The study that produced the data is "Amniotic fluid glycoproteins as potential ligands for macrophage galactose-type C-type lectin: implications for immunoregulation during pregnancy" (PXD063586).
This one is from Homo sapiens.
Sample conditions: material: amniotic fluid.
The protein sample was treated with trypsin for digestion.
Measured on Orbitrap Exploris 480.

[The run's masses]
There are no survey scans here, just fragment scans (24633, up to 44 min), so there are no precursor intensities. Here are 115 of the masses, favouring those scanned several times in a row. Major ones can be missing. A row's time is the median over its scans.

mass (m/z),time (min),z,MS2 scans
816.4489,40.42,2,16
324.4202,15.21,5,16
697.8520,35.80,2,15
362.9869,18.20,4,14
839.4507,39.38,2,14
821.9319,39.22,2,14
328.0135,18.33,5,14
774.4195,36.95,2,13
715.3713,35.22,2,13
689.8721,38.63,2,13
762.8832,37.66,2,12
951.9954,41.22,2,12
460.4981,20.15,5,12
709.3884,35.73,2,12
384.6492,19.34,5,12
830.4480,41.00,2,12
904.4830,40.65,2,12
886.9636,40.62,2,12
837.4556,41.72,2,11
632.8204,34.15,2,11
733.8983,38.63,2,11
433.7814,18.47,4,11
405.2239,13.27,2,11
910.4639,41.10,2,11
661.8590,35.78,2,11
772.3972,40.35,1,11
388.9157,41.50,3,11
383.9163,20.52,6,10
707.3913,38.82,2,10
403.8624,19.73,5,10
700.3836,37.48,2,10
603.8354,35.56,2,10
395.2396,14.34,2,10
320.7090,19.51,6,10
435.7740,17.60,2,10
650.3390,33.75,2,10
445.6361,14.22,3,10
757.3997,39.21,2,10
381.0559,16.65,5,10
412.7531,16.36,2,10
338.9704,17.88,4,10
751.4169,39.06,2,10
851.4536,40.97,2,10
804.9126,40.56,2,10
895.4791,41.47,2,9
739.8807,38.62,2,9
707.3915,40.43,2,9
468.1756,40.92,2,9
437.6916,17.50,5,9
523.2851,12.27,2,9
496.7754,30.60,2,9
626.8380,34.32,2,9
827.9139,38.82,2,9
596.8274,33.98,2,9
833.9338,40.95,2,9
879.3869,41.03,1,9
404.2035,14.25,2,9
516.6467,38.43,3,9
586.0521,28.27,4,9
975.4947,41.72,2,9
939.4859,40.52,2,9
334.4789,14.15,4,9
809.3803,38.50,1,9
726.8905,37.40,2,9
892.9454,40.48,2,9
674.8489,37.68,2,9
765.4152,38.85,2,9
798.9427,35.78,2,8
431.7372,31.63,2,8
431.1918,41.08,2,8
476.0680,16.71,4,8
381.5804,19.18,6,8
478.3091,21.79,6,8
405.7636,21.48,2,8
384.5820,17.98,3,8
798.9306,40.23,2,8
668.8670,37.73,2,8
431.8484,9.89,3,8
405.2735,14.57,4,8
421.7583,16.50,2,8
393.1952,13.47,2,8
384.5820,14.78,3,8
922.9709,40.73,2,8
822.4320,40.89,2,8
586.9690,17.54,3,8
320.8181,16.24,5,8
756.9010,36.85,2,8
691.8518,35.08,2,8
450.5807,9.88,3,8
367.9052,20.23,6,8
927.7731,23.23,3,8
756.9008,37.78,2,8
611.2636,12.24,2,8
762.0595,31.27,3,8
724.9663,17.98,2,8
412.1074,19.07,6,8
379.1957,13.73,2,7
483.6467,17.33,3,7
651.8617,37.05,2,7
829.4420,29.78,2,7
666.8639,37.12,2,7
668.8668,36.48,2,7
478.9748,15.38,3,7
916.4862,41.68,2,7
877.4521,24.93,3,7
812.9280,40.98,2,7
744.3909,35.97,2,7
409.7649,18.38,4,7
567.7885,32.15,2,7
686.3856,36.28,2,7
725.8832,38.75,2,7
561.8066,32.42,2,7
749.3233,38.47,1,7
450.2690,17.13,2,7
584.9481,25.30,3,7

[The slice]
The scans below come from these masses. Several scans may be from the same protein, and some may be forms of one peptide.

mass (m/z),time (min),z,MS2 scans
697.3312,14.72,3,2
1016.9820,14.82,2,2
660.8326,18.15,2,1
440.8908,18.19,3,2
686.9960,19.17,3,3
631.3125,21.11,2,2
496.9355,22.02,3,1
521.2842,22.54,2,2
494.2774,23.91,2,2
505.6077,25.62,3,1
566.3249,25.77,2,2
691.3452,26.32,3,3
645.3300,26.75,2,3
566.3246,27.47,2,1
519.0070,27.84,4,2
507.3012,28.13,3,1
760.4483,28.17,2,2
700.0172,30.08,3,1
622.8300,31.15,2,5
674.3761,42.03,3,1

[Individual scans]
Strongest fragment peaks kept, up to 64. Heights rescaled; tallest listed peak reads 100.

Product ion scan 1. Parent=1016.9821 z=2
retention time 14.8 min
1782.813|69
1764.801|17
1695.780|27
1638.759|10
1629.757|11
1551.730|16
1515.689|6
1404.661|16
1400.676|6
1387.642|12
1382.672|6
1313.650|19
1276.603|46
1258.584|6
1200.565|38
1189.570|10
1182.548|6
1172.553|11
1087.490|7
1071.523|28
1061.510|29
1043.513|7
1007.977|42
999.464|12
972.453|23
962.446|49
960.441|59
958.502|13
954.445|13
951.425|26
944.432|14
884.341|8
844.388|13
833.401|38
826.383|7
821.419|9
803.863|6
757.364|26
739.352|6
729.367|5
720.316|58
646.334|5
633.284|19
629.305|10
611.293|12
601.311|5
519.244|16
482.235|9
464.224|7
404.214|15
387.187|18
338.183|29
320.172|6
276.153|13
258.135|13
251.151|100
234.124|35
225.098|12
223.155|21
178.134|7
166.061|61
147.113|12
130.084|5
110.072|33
Assignment: IHSGSFQSQVELSNDQEK (0.99)
Source protein: Apolipoprotein B-100 (APOB, P04114)
Fragment matches:
ion	m/z
y1	147.113
y2	276.153
y3	404.214
y4	519.244
y5	633.284
y6	720.316
y7	833.401
y8	962.446
y9	1061.510
y10	1189.570
y11	1276.603
y12	1404.661
y13	1551.730
y14	1638.759
y15	1695.780
y16	1782.813
y17++	960.441
b2	251.151
b3	338.183
b5	482.235
b6	629.305
b7	757.364
b8	844.388
b9	972.453
b10	1071.523
b11	1200.565
b12	1313.650
b13	1400.676
b15	1629.757
y1-NH3	130.084
y3-NH3	387.187
y8-H2O	944.432
y10-NH3	1172.553
y11-H2O	1258.584
y12-NH3	1387.642
y16-H2O	1764.801
b3-H2O	320.172
b5-H2O	464.224
b6-H2O	611.293
b7-H2O	739.352
b8-H2O	826.383
b9-H2O	954.445
b11-H2O	1182.548
b13-H2O	1382.672
a2	223.155
a6	601.311
a7	729.367
prec-H2O++	1007.977
int HS	225.098
H immonium	110.072

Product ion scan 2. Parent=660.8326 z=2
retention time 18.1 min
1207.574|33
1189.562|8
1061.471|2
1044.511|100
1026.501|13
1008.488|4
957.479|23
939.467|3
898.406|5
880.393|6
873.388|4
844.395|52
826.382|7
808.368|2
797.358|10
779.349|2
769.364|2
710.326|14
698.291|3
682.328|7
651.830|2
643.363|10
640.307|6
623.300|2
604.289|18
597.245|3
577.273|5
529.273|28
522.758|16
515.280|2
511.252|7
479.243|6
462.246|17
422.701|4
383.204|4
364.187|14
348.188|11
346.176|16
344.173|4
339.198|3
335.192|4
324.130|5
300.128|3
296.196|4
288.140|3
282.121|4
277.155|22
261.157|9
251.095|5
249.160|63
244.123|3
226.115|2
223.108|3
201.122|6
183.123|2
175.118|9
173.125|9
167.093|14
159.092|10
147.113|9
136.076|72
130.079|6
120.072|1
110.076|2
Assignment: IYSLWEH[+57.0215]STK (0.75)
Source protein: Apolipoprotein B-100 (APOB, P04114), if the peptide is right
Fragment matches:
ion	m/z
y1	147.113
y3	335.192
y4	529.273
y6	844.395
y6++	422.701
y7	957.479
y7++	479.243
y8	1044.511
y8++	522.758
y9	1207.574
y9++	604.289
b2	277.155
b3	364.187
y5-H2O	640.307
y6-H2O	826.382
y7-H2O	939.467
y8-H2O	1026.501
y9-H2O	1189.562
b3-H2O	346.176
a2	249.160
prec-H2O++	651.830
int SL	201.122
int H[+57.0215]S	282.121
int EH[+57.0215]	324.130
int WEH[+57.0215]S	597.245
Y immonium	136.076
W immonium	159.092

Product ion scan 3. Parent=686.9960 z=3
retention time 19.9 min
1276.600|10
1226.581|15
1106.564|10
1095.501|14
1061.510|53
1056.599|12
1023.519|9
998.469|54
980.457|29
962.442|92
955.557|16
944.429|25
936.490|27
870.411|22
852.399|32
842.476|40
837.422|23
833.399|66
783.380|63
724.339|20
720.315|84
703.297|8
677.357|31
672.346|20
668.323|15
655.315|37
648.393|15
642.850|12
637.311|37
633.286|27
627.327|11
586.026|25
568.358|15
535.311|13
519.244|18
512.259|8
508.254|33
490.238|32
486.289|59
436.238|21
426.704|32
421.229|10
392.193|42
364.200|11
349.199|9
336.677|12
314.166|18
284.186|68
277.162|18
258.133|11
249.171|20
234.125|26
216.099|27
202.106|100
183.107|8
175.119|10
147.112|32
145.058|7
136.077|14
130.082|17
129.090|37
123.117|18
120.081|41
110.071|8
Compared with scan 1, this peptide measures about 26.02 Da heavier. Shared peaks include that scan's y1, y4, y5, y6, y7, y8, y9 and y11. Moved by the same mass: that scan's b2 to 277.162, b3 to 364.200, b5 to 508.254, b6 to 655.315, b7 to 783.380.
Assignment: [+26.0157]-IHSGSFQSQVELSNDQEK (0.85)
Source protein: Apolipoprotein B-100 (APOB, P04114)
Fragment matches:
ion	m/z
y1	147.112
y4	519.244
y5	633.286
y6	720.315
y7	833.399
y8	962.442
y9	1061.510
y11	1276.600
b2	277.162
b3	364.200
b5	508.254
b6	655.315
b7	783.380
b7++	392.193
b8	870.411
b9	998.469
b11	1226.581
y6-NH3	703.297
y8-H2O	944.429
b2-H2O++	130.082
b4-H2O++	202.106
b5-H2O	490.238
b6-H2O	637.311
b8-H2O	852.399
b8-H2O++	426.704
b9-H2O	980.457
a2	249.171
a6	627.327
int QS	216.099
H immonium	110.071
F immonium	120.081

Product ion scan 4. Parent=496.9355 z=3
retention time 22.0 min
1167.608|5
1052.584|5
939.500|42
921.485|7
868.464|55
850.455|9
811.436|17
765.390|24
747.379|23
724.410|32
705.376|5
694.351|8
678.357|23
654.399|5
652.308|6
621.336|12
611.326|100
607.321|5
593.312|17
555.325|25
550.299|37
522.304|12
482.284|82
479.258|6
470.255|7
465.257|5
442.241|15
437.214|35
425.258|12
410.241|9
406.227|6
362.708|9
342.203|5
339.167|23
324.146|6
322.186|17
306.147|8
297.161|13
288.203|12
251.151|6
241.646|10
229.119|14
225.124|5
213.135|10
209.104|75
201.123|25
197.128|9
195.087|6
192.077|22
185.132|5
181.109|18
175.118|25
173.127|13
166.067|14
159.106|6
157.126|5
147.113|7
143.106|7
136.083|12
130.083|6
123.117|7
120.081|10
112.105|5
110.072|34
Assignment: AHLDIAGSLEGHLR (0.99)
Source protein: Apolipoprotein B-100 (APOB, P04114)
Fragment matches:
ion	m/z
y1	175.118
y2	288.203
y3	425.258
y3++	213.135
y4	482.284
y4++	241.646
y5	611.326
y6	724.410
y6++	362.708
y7	811.436
y7++	406.227
y8	868.464
y9	939.500
y9++	470.255
y10	1052.584
y11	1167.608
b2	209.104
b3	322.186
b4	437.214
b5	550.299
b6	621.336
b7	678.357
b8	765.390
y4-NH3	465.257
y5-H2O	593.312
y5-H2O++	297.161
y8-H2O	850.455
y9-H2O	921.485
b8-H2O	747.379
a2	181.109
a5	522.304
int SL-CO	173.127
int GH	195.087
int SL	201.123
int LD	229.119
int HL	251.151
int LDI	342.203
int HLDI	479.258
H immonium	110.072

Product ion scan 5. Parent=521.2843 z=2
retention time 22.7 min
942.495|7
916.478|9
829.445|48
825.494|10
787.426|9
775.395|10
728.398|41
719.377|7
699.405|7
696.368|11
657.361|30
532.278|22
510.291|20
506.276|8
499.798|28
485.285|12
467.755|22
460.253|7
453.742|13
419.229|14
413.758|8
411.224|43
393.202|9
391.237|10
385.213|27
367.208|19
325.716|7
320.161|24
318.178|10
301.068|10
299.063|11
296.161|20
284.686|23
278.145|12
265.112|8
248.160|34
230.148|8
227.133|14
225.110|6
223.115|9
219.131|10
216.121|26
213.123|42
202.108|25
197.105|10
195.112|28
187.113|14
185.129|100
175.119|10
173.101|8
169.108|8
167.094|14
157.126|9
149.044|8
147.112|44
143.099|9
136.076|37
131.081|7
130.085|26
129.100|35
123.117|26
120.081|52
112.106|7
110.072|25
Assignment: [+26.0157]-VSTAFVYTK (0.90)
Source protein: Apolipoprotein B-100 (APOB, P04114)
Fragment matches:
ion	m/z
y1	147.112
y2	248.160
y3	411.224
y4	510.291
y5	657.361
y6	728.398
y7	829.445
y8	916.478
b2	213.123
b4	385.213
b5	532.278
y1-NH3	130.085
y2-H2O	230.148
b2-H2O	195.112
b3-H2O	296.161
a2	185.129
int TAF	320.161
int TAFV	419.229
F immonium	120.081
Y immonium	136.076

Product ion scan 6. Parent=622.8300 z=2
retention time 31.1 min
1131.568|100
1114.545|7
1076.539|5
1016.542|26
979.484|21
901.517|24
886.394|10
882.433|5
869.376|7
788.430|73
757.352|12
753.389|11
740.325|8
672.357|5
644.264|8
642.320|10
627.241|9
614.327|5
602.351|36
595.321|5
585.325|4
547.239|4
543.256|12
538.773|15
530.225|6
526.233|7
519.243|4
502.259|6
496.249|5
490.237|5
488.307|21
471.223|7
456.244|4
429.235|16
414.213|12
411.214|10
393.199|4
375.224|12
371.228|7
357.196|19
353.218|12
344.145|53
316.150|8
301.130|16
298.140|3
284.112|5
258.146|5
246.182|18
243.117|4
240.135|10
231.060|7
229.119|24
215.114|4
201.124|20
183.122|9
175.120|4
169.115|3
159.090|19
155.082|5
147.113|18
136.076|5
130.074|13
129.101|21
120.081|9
Assignment: IDDIWNLEVK (0.99)
Source protein: Apolipoprotein B-100 (APOB, P04114)
Fragment matches:
ion	m/z
y1	147.113
y2	246.182
y3	375.224
y4	488.307
y5	602.351
y6	788.430
y7	901.517
y8	1016.542
y9	1131.568
b2	229.119
b3	344.145
b6	757.352
y1-H2O	129.101
y5-NH3	585.325
y9-NH3	1114.545
b6-NH3	740.325
a2	201.124
a3	316.150
int DD	231.060
int WN	301.130
int IWN	414.213
int NLEV	456.244
int DDIW	530.225
int WNLE	543.256
W immonium	159.090

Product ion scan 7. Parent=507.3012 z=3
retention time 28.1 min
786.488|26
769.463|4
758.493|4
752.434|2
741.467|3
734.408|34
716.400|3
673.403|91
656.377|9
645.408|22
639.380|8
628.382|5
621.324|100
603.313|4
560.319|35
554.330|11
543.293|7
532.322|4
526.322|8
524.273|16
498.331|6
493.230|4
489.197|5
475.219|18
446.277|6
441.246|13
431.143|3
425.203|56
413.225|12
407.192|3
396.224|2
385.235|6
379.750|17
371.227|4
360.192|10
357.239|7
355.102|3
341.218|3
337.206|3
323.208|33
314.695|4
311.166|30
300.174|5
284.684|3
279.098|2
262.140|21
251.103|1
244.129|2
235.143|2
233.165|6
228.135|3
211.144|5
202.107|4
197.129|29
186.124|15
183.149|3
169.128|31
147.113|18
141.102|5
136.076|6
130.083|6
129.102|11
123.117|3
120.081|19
Assignment: [+57.0215]-FLKNIILPVYDK (0.60); FLK[+57.0215]NIILPVYDK (0.15)
Source protein: Apolipoprotein B-100 (APOB, P04114), if the peptide is right
Fragment matches for the first candidate:
ion	m/z
y1	147.113
y2	262.140
y3	425.203
y4	524.273
y5	621.324
y5++	311.166
y6	734.408
b3	446.277
b4	560.319
b5	673.403
b5++	337.206
b6	786.488
y1-H2O	129.102
y2-H2O	244.129
y3-H2O	407.192
y5-H2O	603.313
y6-H2O	716.400
b2-H2O	300.174
b4-NH3	543.293
b5-NH3	656.377
b6-NH3	769.463
b6-NH3++	385.235
a4	532.322
a5	645.408
a6	758.493
int LP-CO	183.149
int PV	197.129
int LP	211.144
int NI	228.135
int YD-CO	251.103
int YD	279.098
int NII	341.218
int PVY	360.192
int PVYD	475.219
F immonium	120.081
Y immonium	136.076

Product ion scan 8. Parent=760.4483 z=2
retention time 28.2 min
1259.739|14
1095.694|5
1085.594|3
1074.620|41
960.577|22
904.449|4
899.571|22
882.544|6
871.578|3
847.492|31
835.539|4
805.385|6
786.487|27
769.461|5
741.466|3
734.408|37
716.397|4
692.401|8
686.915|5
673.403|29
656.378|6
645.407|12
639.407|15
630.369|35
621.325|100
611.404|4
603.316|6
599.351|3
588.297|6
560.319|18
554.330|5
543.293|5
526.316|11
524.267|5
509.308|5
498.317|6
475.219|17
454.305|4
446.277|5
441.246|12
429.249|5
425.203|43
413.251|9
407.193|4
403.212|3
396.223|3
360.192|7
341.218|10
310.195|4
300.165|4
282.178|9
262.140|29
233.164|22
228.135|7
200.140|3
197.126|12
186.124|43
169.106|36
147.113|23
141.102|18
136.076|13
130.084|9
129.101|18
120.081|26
Assignment: FLK[+57.0215]NIILPVYDK (0.90)
Source protein: Apolipoprotein B-100 (APOB, P04114)
Fragment matches:
ion	m/z
y1	147.113
y2	262.140
y3	425.203
y4	524.267
y5	621.325
y6	734.408
y7	847.492
y8	960.577
y9	1074.620
y10	1259.739
y10++	630.369
y11++	686.915
b3	446.277
b4	560.319
b5	673.403
b6	786.487
b7	899.571
b9	1095.694
y1-H2O	129.101
y1-NH3	130.084
y3-H2O	407.193
y5-H2O	603.316
y6-H2O	716.397
b3-NH3	429.249
b4-NH3	543.293
b5-NH3	656.378
b6-NH3	769.461
b7-NH3	882.544
a2	233.164
a5	645.407
a7	871.578
int NI-CO	200.140
int NI	228.135
int K[+57.0215]N	300.165
int NII	341.218
int PVY	360.192
int LK[+57.0215]N	413.251
int NIIL	454.305
int PVYD	475.219
F immonium	120.081
Y immonium	136.076

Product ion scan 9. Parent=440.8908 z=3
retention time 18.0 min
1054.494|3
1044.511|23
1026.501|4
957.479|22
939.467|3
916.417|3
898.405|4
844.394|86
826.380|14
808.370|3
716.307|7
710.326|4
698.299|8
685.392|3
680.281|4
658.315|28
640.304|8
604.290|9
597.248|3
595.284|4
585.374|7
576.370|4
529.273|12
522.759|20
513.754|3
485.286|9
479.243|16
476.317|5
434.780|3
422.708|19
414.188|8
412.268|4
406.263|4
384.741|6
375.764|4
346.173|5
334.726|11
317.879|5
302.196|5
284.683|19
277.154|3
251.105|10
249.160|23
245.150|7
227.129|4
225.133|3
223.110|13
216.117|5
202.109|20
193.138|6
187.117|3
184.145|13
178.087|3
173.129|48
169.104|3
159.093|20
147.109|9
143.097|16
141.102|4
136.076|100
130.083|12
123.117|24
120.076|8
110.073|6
Assignment: IYSLWEH[+57.0215]STK (0.70)
Source protein: Apolipoprotein B-100 (APOB, P04114), if the peptide is right
Fragment matches:
ion	m/z
y4	529.273
y5	658.315
y6	844.394
y7	957.479
y7++	479.243
y8	1044.511
y8++	522.759
y9++	604.290
b2	277.154
y3-H2O++	159.093
y5-H2O	640.304
y6-H2O	826.380
y6-NH3++	414.188
y7-H2O	939.467
y8-H2O	1026.501
y8-H2O++	513.754
y9-H2O++	595.284
b3-H2O	346.173
a2	249.160
int YS-CO	223.110
int YS	251.105
H immonium	110.073
Y immonium	136.076

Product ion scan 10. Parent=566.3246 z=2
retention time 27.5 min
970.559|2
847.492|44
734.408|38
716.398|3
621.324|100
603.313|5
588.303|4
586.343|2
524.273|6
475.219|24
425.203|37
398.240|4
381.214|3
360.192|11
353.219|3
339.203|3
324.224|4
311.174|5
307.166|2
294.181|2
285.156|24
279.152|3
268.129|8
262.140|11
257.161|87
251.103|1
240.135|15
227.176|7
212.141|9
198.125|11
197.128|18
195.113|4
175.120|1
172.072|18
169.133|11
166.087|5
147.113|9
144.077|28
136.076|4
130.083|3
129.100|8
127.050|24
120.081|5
Against scan 8, the neutral mass is about 388.25 Da lighter. Shared peaks include scan 8's y1, y2, y3, y4, y5, y6 and y7. Shifted by that mass: scan 8's b4 to 172.072 (b1 here), b5 to 285.156 (b2 here), b6 to 398.240 (b3 here).
Assignment: [+57.0215]-NIILPVYDK (0.85)
Source protein: Apolipoprotein B-100 (APOB, P04114)
Fragment matches:
ion	m/z
y1	147.113
y2	262.140
y3	425.203
y4	524.273
y5	621.324
y6	734.408
y7	847.492
b1	172.072
b2	285.156
b3	398.240
y5-H2O	603.313
y6-H2O	716.398
b2-NH3	268.129
b3-NH3	381.214
a1	144.077
a2	257.161
int PV-CO	169.133
int PV	197.128
int II	227.176
int PVY	360.192
int PVYD	475.219
Y immonium	136.076

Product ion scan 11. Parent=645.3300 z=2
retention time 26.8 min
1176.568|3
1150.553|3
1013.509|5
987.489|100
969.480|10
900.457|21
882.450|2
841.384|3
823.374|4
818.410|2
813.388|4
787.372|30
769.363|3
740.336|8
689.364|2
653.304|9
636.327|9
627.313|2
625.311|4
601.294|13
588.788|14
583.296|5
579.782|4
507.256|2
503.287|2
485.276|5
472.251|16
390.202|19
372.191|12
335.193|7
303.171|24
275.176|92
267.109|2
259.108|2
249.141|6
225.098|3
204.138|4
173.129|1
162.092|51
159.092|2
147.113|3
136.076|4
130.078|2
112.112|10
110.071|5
Assignment: unknown

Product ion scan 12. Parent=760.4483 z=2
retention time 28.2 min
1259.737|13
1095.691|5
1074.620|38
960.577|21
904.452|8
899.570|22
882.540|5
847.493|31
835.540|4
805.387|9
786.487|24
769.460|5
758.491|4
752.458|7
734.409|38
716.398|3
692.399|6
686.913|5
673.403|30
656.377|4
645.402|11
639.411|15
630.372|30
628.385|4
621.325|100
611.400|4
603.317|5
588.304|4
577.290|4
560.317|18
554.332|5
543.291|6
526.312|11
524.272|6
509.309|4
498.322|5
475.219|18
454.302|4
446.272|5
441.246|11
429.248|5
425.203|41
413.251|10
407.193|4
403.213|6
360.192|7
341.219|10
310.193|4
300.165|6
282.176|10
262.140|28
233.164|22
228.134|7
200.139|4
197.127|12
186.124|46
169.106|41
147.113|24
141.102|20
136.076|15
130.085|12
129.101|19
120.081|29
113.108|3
The same precursor as scan 8 and at about the same time. The peaks in common include that scan's y5, y6, y7, y8, y9, y10, y10++ and y11++.
Assignment: FLK[+57.0215]NIILPVYDK (0.90)
Source protein: Apolipoprotein B-100 (APOB, P04114)
Fragment matches:
ion	m/z
y1	147.113
y2	262.140
y3	425.203
y4	524.272
y5	621.325
y6	734.409
y7	847.493
y8	960.577
y9	1074.620
y10	1259.737
y10++	630.372
y11++	686.913
b3	446.272
b4	560.317
b5	673.403
b6	786.487
b7	899.570
b9	1095.691
y1-H2O	129.101
y1-NH3	130.085
y3-H2O	407.193
y5-H2O	603.317
y6-H2O	716.398
b3-NH3	429.248
b4-NH3	543.291
b5-NH3	656.377
b6-NH3	769.460
b7-NH3	882.540
a2	233.164
a6	758.491
int PV	197.127
int NI-CO	200.139
int NI	228.134
int K[+57.0215]N	300.165
int NII	341.219
int PVY	360.192
int LK[+57.0215]N	413.251
int NIIL	454.302
int PVYD	475.219
F immonium	120.081
Y immonium	136.076

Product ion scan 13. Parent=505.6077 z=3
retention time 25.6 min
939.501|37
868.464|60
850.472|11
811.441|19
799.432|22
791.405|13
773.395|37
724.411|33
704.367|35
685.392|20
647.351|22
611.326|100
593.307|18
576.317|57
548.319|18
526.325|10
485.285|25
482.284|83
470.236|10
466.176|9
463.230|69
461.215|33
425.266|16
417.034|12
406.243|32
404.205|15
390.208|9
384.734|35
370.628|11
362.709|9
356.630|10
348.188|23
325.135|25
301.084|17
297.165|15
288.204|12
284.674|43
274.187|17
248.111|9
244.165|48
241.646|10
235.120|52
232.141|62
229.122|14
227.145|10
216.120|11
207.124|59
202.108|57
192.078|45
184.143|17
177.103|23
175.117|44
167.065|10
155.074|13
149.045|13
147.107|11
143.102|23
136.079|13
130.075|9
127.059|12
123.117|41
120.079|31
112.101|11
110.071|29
Relative to scan 4, this peptide measures about 26.02 Da heavier. Recurring here: that scan's y4, y4++, y5, y6, y6++, y7, y8 and y9. Shifted by that mass: that scan's b2 to 235.120, b4 to 463.230, b5 to 576.317, b6 to 647.351, b7 to 704.367.
Assignment: [+26.0157]-AHLDIAGSLEGHLR (0.90)
Source protein: Apolipoprotein B-100 (APOB, P04114)
Fragment matches:
ion	m/z
y1	175.117
y2	288.204
y3	425.266
y4	482.284
y4++	241.646
y5	611.326
y6	724.411
y6++	362.709
y7	811.441
y8	868.464
y9	939.501
b2	235.120
b4	463.230
b5	576.317
b6	647.351
b7	704.367
b8	791.405
y5-H2O++	297.165
b8-H2O	773.395
a2	207.124
a5	548.319
H immonium	110.071

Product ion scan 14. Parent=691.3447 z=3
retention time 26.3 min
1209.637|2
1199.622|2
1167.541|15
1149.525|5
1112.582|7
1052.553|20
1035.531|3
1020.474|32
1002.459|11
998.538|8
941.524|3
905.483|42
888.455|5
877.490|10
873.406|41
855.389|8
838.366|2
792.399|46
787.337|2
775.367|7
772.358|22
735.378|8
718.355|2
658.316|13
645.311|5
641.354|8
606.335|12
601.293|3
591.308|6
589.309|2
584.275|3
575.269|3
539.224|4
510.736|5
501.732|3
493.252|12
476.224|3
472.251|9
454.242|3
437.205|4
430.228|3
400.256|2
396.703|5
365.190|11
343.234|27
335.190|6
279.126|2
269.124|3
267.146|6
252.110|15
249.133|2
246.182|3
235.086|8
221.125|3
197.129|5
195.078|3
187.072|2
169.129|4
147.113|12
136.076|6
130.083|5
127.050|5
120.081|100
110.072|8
Assignment: NHLQLEGLFFTNGEHTSK (0.99)
Source protein: Apolipoprotein B-100 (APOB, P04114)
Fragment matches:
ion	m/z
y1	147.113
y3	335.190
y4	472.251
y5	601.293
y6	658.316
y7	772.358
y8	873.406
y8++	437.205
y9	1020.474
y9++	510.736
y10	1167.541
y10++	584.275
b2	252.110
b3	365.190
b4	493.252
b5	606.335
b6	735.378
b7	792.399
b7++	396.703
b8	905.483
b9	1052.553
b10	1199.622
y4-H2O	454.242
y8-H2O	855.389
y9-H2O	1002.459
y9-H2O++	501.732
y10-H2O	1149.525
y10-H2O++	575.269
b4-NH3	476.224
b5-NH3	589.309
b6-NH3	718.355
b7-NH3	775.367
b8-NH3	888.455
b9-NH3	1035.531
b10-H2O++	591.308
a8	877.490
int EG	187.072
H immonium	110.072
F immonium	120.081

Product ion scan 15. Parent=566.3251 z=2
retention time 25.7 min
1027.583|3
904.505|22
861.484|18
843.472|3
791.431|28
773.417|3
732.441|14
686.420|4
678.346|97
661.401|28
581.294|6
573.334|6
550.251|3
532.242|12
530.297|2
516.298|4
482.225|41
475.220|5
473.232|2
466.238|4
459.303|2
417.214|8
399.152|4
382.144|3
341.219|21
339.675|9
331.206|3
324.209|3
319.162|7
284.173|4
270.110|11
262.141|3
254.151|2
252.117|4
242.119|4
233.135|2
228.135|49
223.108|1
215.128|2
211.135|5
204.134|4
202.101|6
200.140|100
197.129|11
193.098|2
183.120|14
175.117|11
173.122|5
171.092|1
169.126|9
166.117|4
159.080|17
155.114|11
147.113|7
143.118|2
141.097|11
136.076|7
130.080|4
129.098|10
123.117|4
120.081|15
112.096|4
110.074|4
Assignment: NIILPVYD[+57.0215]K (0.65); NIILPVYDK[+57.0215] (0.10)
Source protein: Apolipoprotein B-100 (APOB, P04114), if the peptide is right
Fragment matches for the first candidate:
ion	m/z
y1	147.113
y2	319.162
y3	482.225
y4	581.294
y5	678.346
y5++	339.675
y6	791.431
b2	228.135
b3	341.219
y6-H2O	773.417
a2	200.140
int PV	197.129
int PVYD[+57.0215]	532.242
Y immonium	136.076

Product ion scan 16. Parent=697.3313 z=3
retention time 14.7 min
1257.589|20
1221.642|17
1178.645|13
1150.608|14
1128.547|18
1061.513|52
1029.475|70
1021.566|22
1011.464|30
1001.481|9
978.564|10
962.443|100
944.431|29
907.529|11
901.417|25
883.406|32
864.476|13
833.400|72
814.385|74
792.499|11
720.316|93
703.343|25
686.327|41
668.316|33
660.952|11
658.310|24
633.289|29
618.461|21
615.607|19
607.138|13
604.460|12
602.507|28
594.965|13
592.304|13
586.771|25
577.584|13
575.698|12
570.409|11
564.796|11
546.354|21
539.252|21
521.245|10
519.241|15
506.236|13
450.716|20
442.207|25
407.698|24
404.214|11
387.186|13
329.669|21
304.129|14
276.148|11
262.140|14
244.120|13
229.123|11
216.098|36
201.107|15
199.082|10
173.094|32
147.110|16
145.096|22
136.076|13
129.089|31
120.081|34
Assignment: [+57.0215]-IHSGSFQSQVELSNDQEK (0.40); IH[+57.0215]SGSFQSQVELSNDQEK (0.30)
Source protein: Apolipoprotein B-100 (APOB, P04114), if the peptide is right
Fragment matches for the first candidate:
ion	m/z
y1	147.110
y3	404.214
y4	519.241
y5	633.289
y6	720.316
y7	833.400
y8	962.443
y9	1061.513
b5	539.252
b6	686.327
b7	814.385
b7++	407.698
b8	901.417
b9	1029.475
b10	1128.547
b11	1257.589
y3-NH3	387.186
y8-H2O	944.431
y10-NH3++	586.771
b5-H2O	521.245
b6-H2O	668.316
b8-H2O	883.406
b8-H2O++	442.207
b9-H2O	1011.464
b9-H2O++	506.236
a9	1001.481
int QS	216.098
F immonium	120.081

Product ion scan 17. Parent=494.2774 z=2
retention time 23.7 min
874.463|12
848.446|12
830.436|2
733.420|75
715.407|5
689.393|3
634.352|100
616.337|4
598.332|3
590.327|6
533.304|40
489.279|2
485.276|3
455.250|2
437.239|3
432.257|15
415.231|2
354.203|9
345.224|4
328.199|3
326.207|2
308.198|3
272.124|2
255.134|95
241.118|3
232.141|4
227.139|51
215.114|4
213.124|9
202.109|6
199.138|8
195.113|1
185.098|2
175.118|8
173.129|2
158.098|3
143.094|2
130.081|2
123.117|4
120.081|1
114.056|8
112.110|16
Assignment: [+26.0157]-LDVTTSIGR (0.85)
Source protein: Apolipoprotein B-100 (APOB, P04114)
Fragment matches:
ion	m/z
y1	175.118
y2	232.141
y3	345.224
y4	432.257
y5	533.304
y6	634.352
y7	733.420
y8	848.446
b2	255.134
b3	354.203
b4	455.250
y2-NH3	215.114
y3-NH3	328.199
y4-NH3	415.231
y6-H2O	616.337
y7-H2O	715.407
y8-H2O	830.436
b4-H2O	437.239
a1	112.110
a2	227.139
a3	326.207
prec-H2O++	485.276

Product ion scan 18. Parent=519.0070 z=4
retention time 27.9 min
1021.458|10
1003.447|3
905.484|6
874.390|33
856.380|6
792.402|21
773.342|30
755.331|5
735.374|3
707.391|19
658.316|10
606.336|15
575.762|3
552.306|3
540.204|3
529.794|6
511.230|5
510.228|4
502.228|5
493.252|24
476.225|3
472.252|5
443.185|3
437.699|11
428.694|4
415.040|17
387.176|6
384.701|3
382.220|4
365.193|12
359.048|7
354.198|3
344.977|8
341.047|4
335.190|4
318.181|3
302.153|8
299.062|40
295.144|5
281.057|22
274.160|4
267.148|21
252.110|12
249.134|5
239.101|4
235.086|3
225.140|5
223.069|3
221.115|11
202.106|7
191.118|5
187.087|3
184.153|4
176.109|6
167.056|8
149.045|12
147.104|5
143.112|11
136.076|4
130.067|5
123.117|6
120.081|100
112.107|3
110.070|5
Relative to scan 14, the neutral mass is about 0.99 Da heavier. Shared peaks include that scan's b4, b5, b6, b7, b8, y3, y4 and y6. Shifted by that mass, divided by the ion's charge: scan 14's y7 to 773.342, y8 to 874.390, y8++ to 437.699, y9 to 1021.458, y9++ to 511.230.
Assignment: NHLQLEGLFFTN[+0.9840]GEHTSK (0.99)
Source protein: Apolipoprotein B-100 (APOB, P04114)
Fragment matches:
ion	m/z
y3	335.190
y4	472.252
y6	658.316
y7	773.342
y7++	387.176
y8	874.390
y8++	437.699
y9	1021.458
y9++	511.230
b2	252.110
b3	365.193
b4	493.252
b5	606.336
b6	735.374
b7	792.402
b8	905.484
y7-H2O	755.331
y8-H2O	856.380
y8-H2O++	428.694
y9-H2O	1003.447
y9-H2O++	502.228
y10-H2O++	575.762
b4-NH3	476.225
int FF-CO	267.148
int FF	295.144
int GLF	318.181
H immonium	110.070
F immonium	120.081

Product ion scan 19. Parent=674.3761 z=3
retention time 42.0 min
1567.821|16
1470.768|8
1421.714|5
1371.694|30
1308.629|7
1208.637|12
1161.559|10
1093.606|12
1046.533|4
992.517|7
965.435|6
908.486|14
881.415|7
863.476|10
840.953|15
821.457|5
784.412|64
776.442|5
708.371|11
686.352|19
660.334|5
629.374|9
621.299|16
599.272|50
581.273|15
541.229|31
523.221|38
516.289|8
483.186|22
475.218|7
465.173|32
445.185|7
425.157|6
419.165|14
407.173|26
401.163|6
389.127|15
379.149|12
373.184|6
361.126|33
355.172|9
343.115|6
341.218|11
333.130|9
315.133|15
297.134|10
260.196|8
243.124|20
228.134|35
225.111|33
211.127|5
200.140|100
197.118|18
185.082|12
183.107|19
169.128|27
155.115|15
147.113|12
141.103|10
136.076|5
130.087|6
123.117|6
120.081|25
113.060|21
Assignment: NIILPVYDK[+57.0215]SLWDFLK (0.90)
Source protein: Apolipoprotein B-100 (APOB, P04114)
Fragment matches:
ion	m/z
y1	147.113
y2	260.196
y5	708.371
y6	821.457
y7	908.486
y8	1093.606
y9	1208.637
y10	1371.694
y10++	686.352
y11	1470.768
y12	1567.821
y12++	784.412
y13++	840.953
b2	228.134
b3	341.218
y1-NH3	130.087
a2	200.140
int PVYD	475.218
int PVYDK[+57.0215]	660.334
F immonium	120.081
Y immonium	136.076

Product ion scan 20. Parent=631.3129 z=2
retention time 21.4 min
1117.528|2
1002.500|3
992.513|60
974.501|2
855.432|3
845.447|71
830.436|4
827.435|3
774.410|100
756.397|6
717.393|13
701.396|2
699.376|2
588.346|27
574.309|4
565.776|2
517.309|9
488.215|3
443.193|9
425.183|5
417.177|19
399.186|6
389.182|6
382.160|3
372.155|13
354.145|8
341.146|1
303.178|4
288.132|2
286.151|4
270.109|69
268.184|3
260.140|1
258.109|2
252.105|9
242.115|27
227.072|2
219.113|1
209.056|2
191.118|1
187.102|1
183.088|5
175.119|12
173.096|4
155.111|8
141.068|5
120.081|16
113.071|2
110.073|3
Assignment: [+26.0157]-ENFAGEATLQR (0.90)
Source protein: Apolipoprotein B-100 (APOB, P04114)
Fragment matches:
ion	m/z
y1	175.119
y2	303.178
y4	517.309
y5	588.346
y6	717.393
y7	774.410
y8	845.447
y9	992.513
b2	270.109
b3	417.177
b4	488.215
y2-NH3	286.151
y6-H2O	699.376
y7-H2O	756.397
y8-H2O	827.435
y9-H2O	974.501
a2	242.115
a3	389.182
int FA-CO	191.118
int FA	219.113
int AGE	258.109
F immonium	120.081

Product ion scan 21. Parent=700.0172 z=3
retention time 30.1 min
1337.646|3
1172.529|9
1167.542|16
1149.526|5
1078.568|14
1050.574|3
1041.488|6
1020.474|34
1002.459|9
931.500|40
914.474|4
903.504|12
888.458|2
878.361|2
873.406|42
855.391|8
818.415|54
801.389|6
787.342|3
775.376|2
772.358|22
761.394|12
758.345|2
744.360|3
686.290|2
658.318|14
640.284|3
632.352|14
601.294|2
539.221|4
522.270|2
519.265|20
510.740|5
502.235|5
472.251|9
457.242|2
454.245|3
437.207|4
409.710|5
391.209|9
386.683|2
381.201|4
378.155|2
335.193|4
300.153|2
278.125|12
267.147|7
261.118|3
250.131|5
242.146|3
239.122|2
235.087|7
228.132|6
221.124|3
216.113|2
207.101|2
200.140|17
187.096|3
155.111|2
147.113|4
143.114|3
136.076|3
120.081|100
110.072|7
Against scan 14, this peptide measures about 26.02 Da heavier. Shared peaks include that scan's y5, y6, y7, y8, y8++, y9, y9++ and y10. Moved by the same mass: scan 14's b2 to 278.125, b3 to 391.209, b4 to 519.265, b5 to 632.352, b6 to 761.394.
Assignment: [+26.0157]-NHLQLEGLFFTNGEHTSK (0.90)
Source protein: Apolipoprotein B-100 (APOB, P04114)
Fragment matches:
ion	m/z
y1	147.113
y3	335.193
y4	472.251
y5	601.294
y6	658.318
y7	772.358
y7++	386.683
y8	873.406
y8++	437.207
y9	1020.474
y9++	510.740
y10	1167.542
y12	1337.646
b2	278.125
b3	391.209
b4	519.265
b5	632.352
b6	761.394
b6++	381.201
b7	818.415
b7++	409.710
b8	931.500
b9	1078.568
y4-H2O	454.245
y8-H2O	855.391
y9-H2O	1002.459
y10-H2O	1149.526
b6-NH3	744.360
b7-NH3	801.389
b8-NH3	914.474
a2	250.131
a8	903.504
a9	1050.574
int LEG	300.153
H immonium	110.072
F immonium	120.081

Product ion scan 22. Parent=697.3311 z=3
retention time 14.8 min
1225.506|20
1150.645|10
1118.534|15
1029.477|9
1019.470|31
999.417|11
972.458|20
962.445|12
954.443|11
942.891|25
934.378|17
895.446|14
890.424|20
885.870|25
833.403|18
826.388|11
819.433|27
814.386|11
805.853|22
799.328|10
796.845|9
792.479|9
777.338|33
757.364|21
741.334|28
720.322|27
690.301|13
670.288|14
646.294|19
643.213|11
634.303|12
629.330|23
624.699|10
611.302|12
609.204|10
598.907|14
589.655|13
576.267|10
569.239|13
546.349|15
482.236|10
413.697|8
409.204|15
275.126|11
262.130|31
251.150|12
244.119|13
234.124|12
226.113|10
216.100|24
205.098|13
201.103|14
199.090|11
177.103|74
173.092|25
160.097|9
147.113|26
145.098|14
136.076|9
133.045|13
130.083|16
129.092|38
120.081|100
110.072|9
Assignment: IHSGSFQSQVELSNDQE[+57.0215]K (0.40); IHSGSFQSQVELSND[+57.0215]QEK (0.30)
Source protein: Apolipoprotein B-100 (APOB, P04114), if the peptide is right
Fragment matches for the first candidate:
ion	m/z
y1	147.113
y4	576.267
y5	690.301
y6	777.338
y7	890.424
y8	1019.470
y9	1118.534
b2	251.150
b5	482.236
b7	757.364
b9	972.458
b8-H2O	826.388
b8-H2O++	413.697
b9-H2O	954.443
H immonium	110.072
F immonium	120.081

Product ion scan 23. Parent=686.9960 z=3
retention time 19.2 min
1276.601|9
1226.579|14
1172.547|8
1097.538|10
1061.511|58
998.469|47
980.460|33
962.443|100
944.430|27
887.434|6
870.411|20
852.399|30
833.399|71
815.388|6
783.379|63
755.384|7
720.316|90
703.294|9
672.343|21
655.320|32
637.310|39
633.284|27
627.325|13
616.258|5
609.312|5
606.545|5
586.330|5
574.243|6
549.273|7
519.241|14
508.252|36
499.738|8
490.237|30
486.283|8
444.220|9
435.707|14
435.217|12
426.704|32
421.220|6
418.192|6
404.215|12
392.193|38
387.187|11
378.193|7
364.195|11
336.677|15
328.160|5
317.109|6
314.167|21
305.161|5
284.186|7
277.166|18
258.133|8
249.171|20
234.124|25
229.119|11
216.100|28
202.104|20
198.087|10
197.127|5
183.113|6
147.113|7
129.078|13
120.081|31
The same precursor as scan 3. Shared peaks include scan 3's y1, y4, y5, y6, y7, y8, y9 and y11.
Assignment: [+26.0157]-IHSGSFQSQVELSNDQEK (0.85)
Source protein: Apolipoprotein B-100 (APOB, P04114)
Fragment matches:
ion	m/z
y1	147.113
y3	404.215
y4	519.241
y5	633.284
y6	720.316
y7	833.399
y8	962.443
y9	1061.511
y11	1276.601
b2	277.166
b3	364.195
b4	421.220
b5	508.252
b6	655.320
b7	783.379
b7++	392.193
b8	870.411
b8++	435.707
b9	998.469
b9++	499.738
b10	1097.538
b10++	549.273
b11	1226.579
y3-NH3	387.187
y5-NH3	616.258
y6-NH3	703.294
y7-H2O	815.388
y8-H2O	944.430
y10-NH3	1172.547
b5-H2O	490.237
b6-H2O	637.310
b8-H2O	852.399
b8-H2O++	426.704
b9-H2O	980.460
a2	249.171
a6	627.325
a7	755.384
int QS-H2O	198.087
int QS	216.100
int VE	229.119
int SND	317.109
F immonium	120.081

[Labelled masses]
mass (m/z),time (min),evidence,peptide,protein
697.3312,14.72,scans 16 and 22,IHSGSFQSQVELSNDQE[+57.0215]K (only a guess),"APOB, if the peptide is right"
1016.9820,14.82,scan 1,IHSGSFQSQVELSNDQEK,APOB
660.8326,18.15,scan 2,IYSLWEH[+57.0215]STK (uncertain),"APOB, if the peptide is right"
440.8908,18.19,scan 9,IYSLWEH[+57.0215]STK (uncertain),"APOB, if the peptide is right"
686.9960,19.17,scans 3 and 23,[+26.0157]-IHSGSFQSQVELSNDQEK,APOB
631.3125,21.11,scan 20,[+26.0157]-ENFAGEATLQR,APOB
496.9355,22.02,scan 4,AHLDIAGSLEGHLR,APOB
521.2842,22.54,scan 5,[+26.0157]-VSTAFVYTK,APOB
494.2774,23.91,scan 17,[+26.0157]-LDVTTSIGR,APOB
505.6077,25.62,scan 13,[+26.0157]-AHLDIAGSLEGHLR,APOB
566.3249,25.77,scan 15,NIILPVYD[+57.0215]K (uncertain),"APOB, if the peptide is right"
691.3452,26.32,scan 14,NHLQLEGLFFTNGEHTSK,APOB
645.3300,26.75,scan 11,unknown,-
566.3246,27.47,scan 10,[+57.0215]-NIILPVYDK,APOB
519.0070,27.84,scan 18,NHLQLEGLFFTN[+0.9840]GEHTSK,APOB
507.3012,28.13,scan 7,[+57.0215]-FLKNIILPVYDK (uncertain),"APOB, if the peptide is right"
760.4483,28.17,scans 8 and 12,FLK[+57.0215]NIILPVYDK,APOB
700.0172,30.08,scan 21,[+26.0157]-NHLQLEGLFFTNGEHTSK,APOB
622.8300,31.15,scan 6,IDDIWNLEVK,APOB
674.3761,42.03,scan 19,NIILPVYDK[+57.0215]SLWDFLK,APOB

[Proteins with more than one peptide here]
- Scans 1, 3, 4, 5, 6, 8, 10, 12, 13, 14, 17, 18, 19, 20, 21 and 23: 10 peptides of Apolipoprotein B-100 (APOB, P04114). These scans cover residues 3538-3558, 3569-3586, 3639-3698 and 3704-3712 of its 4563 residues. Scans 2, 7, 9, 15, 16 and 22 may belong here too.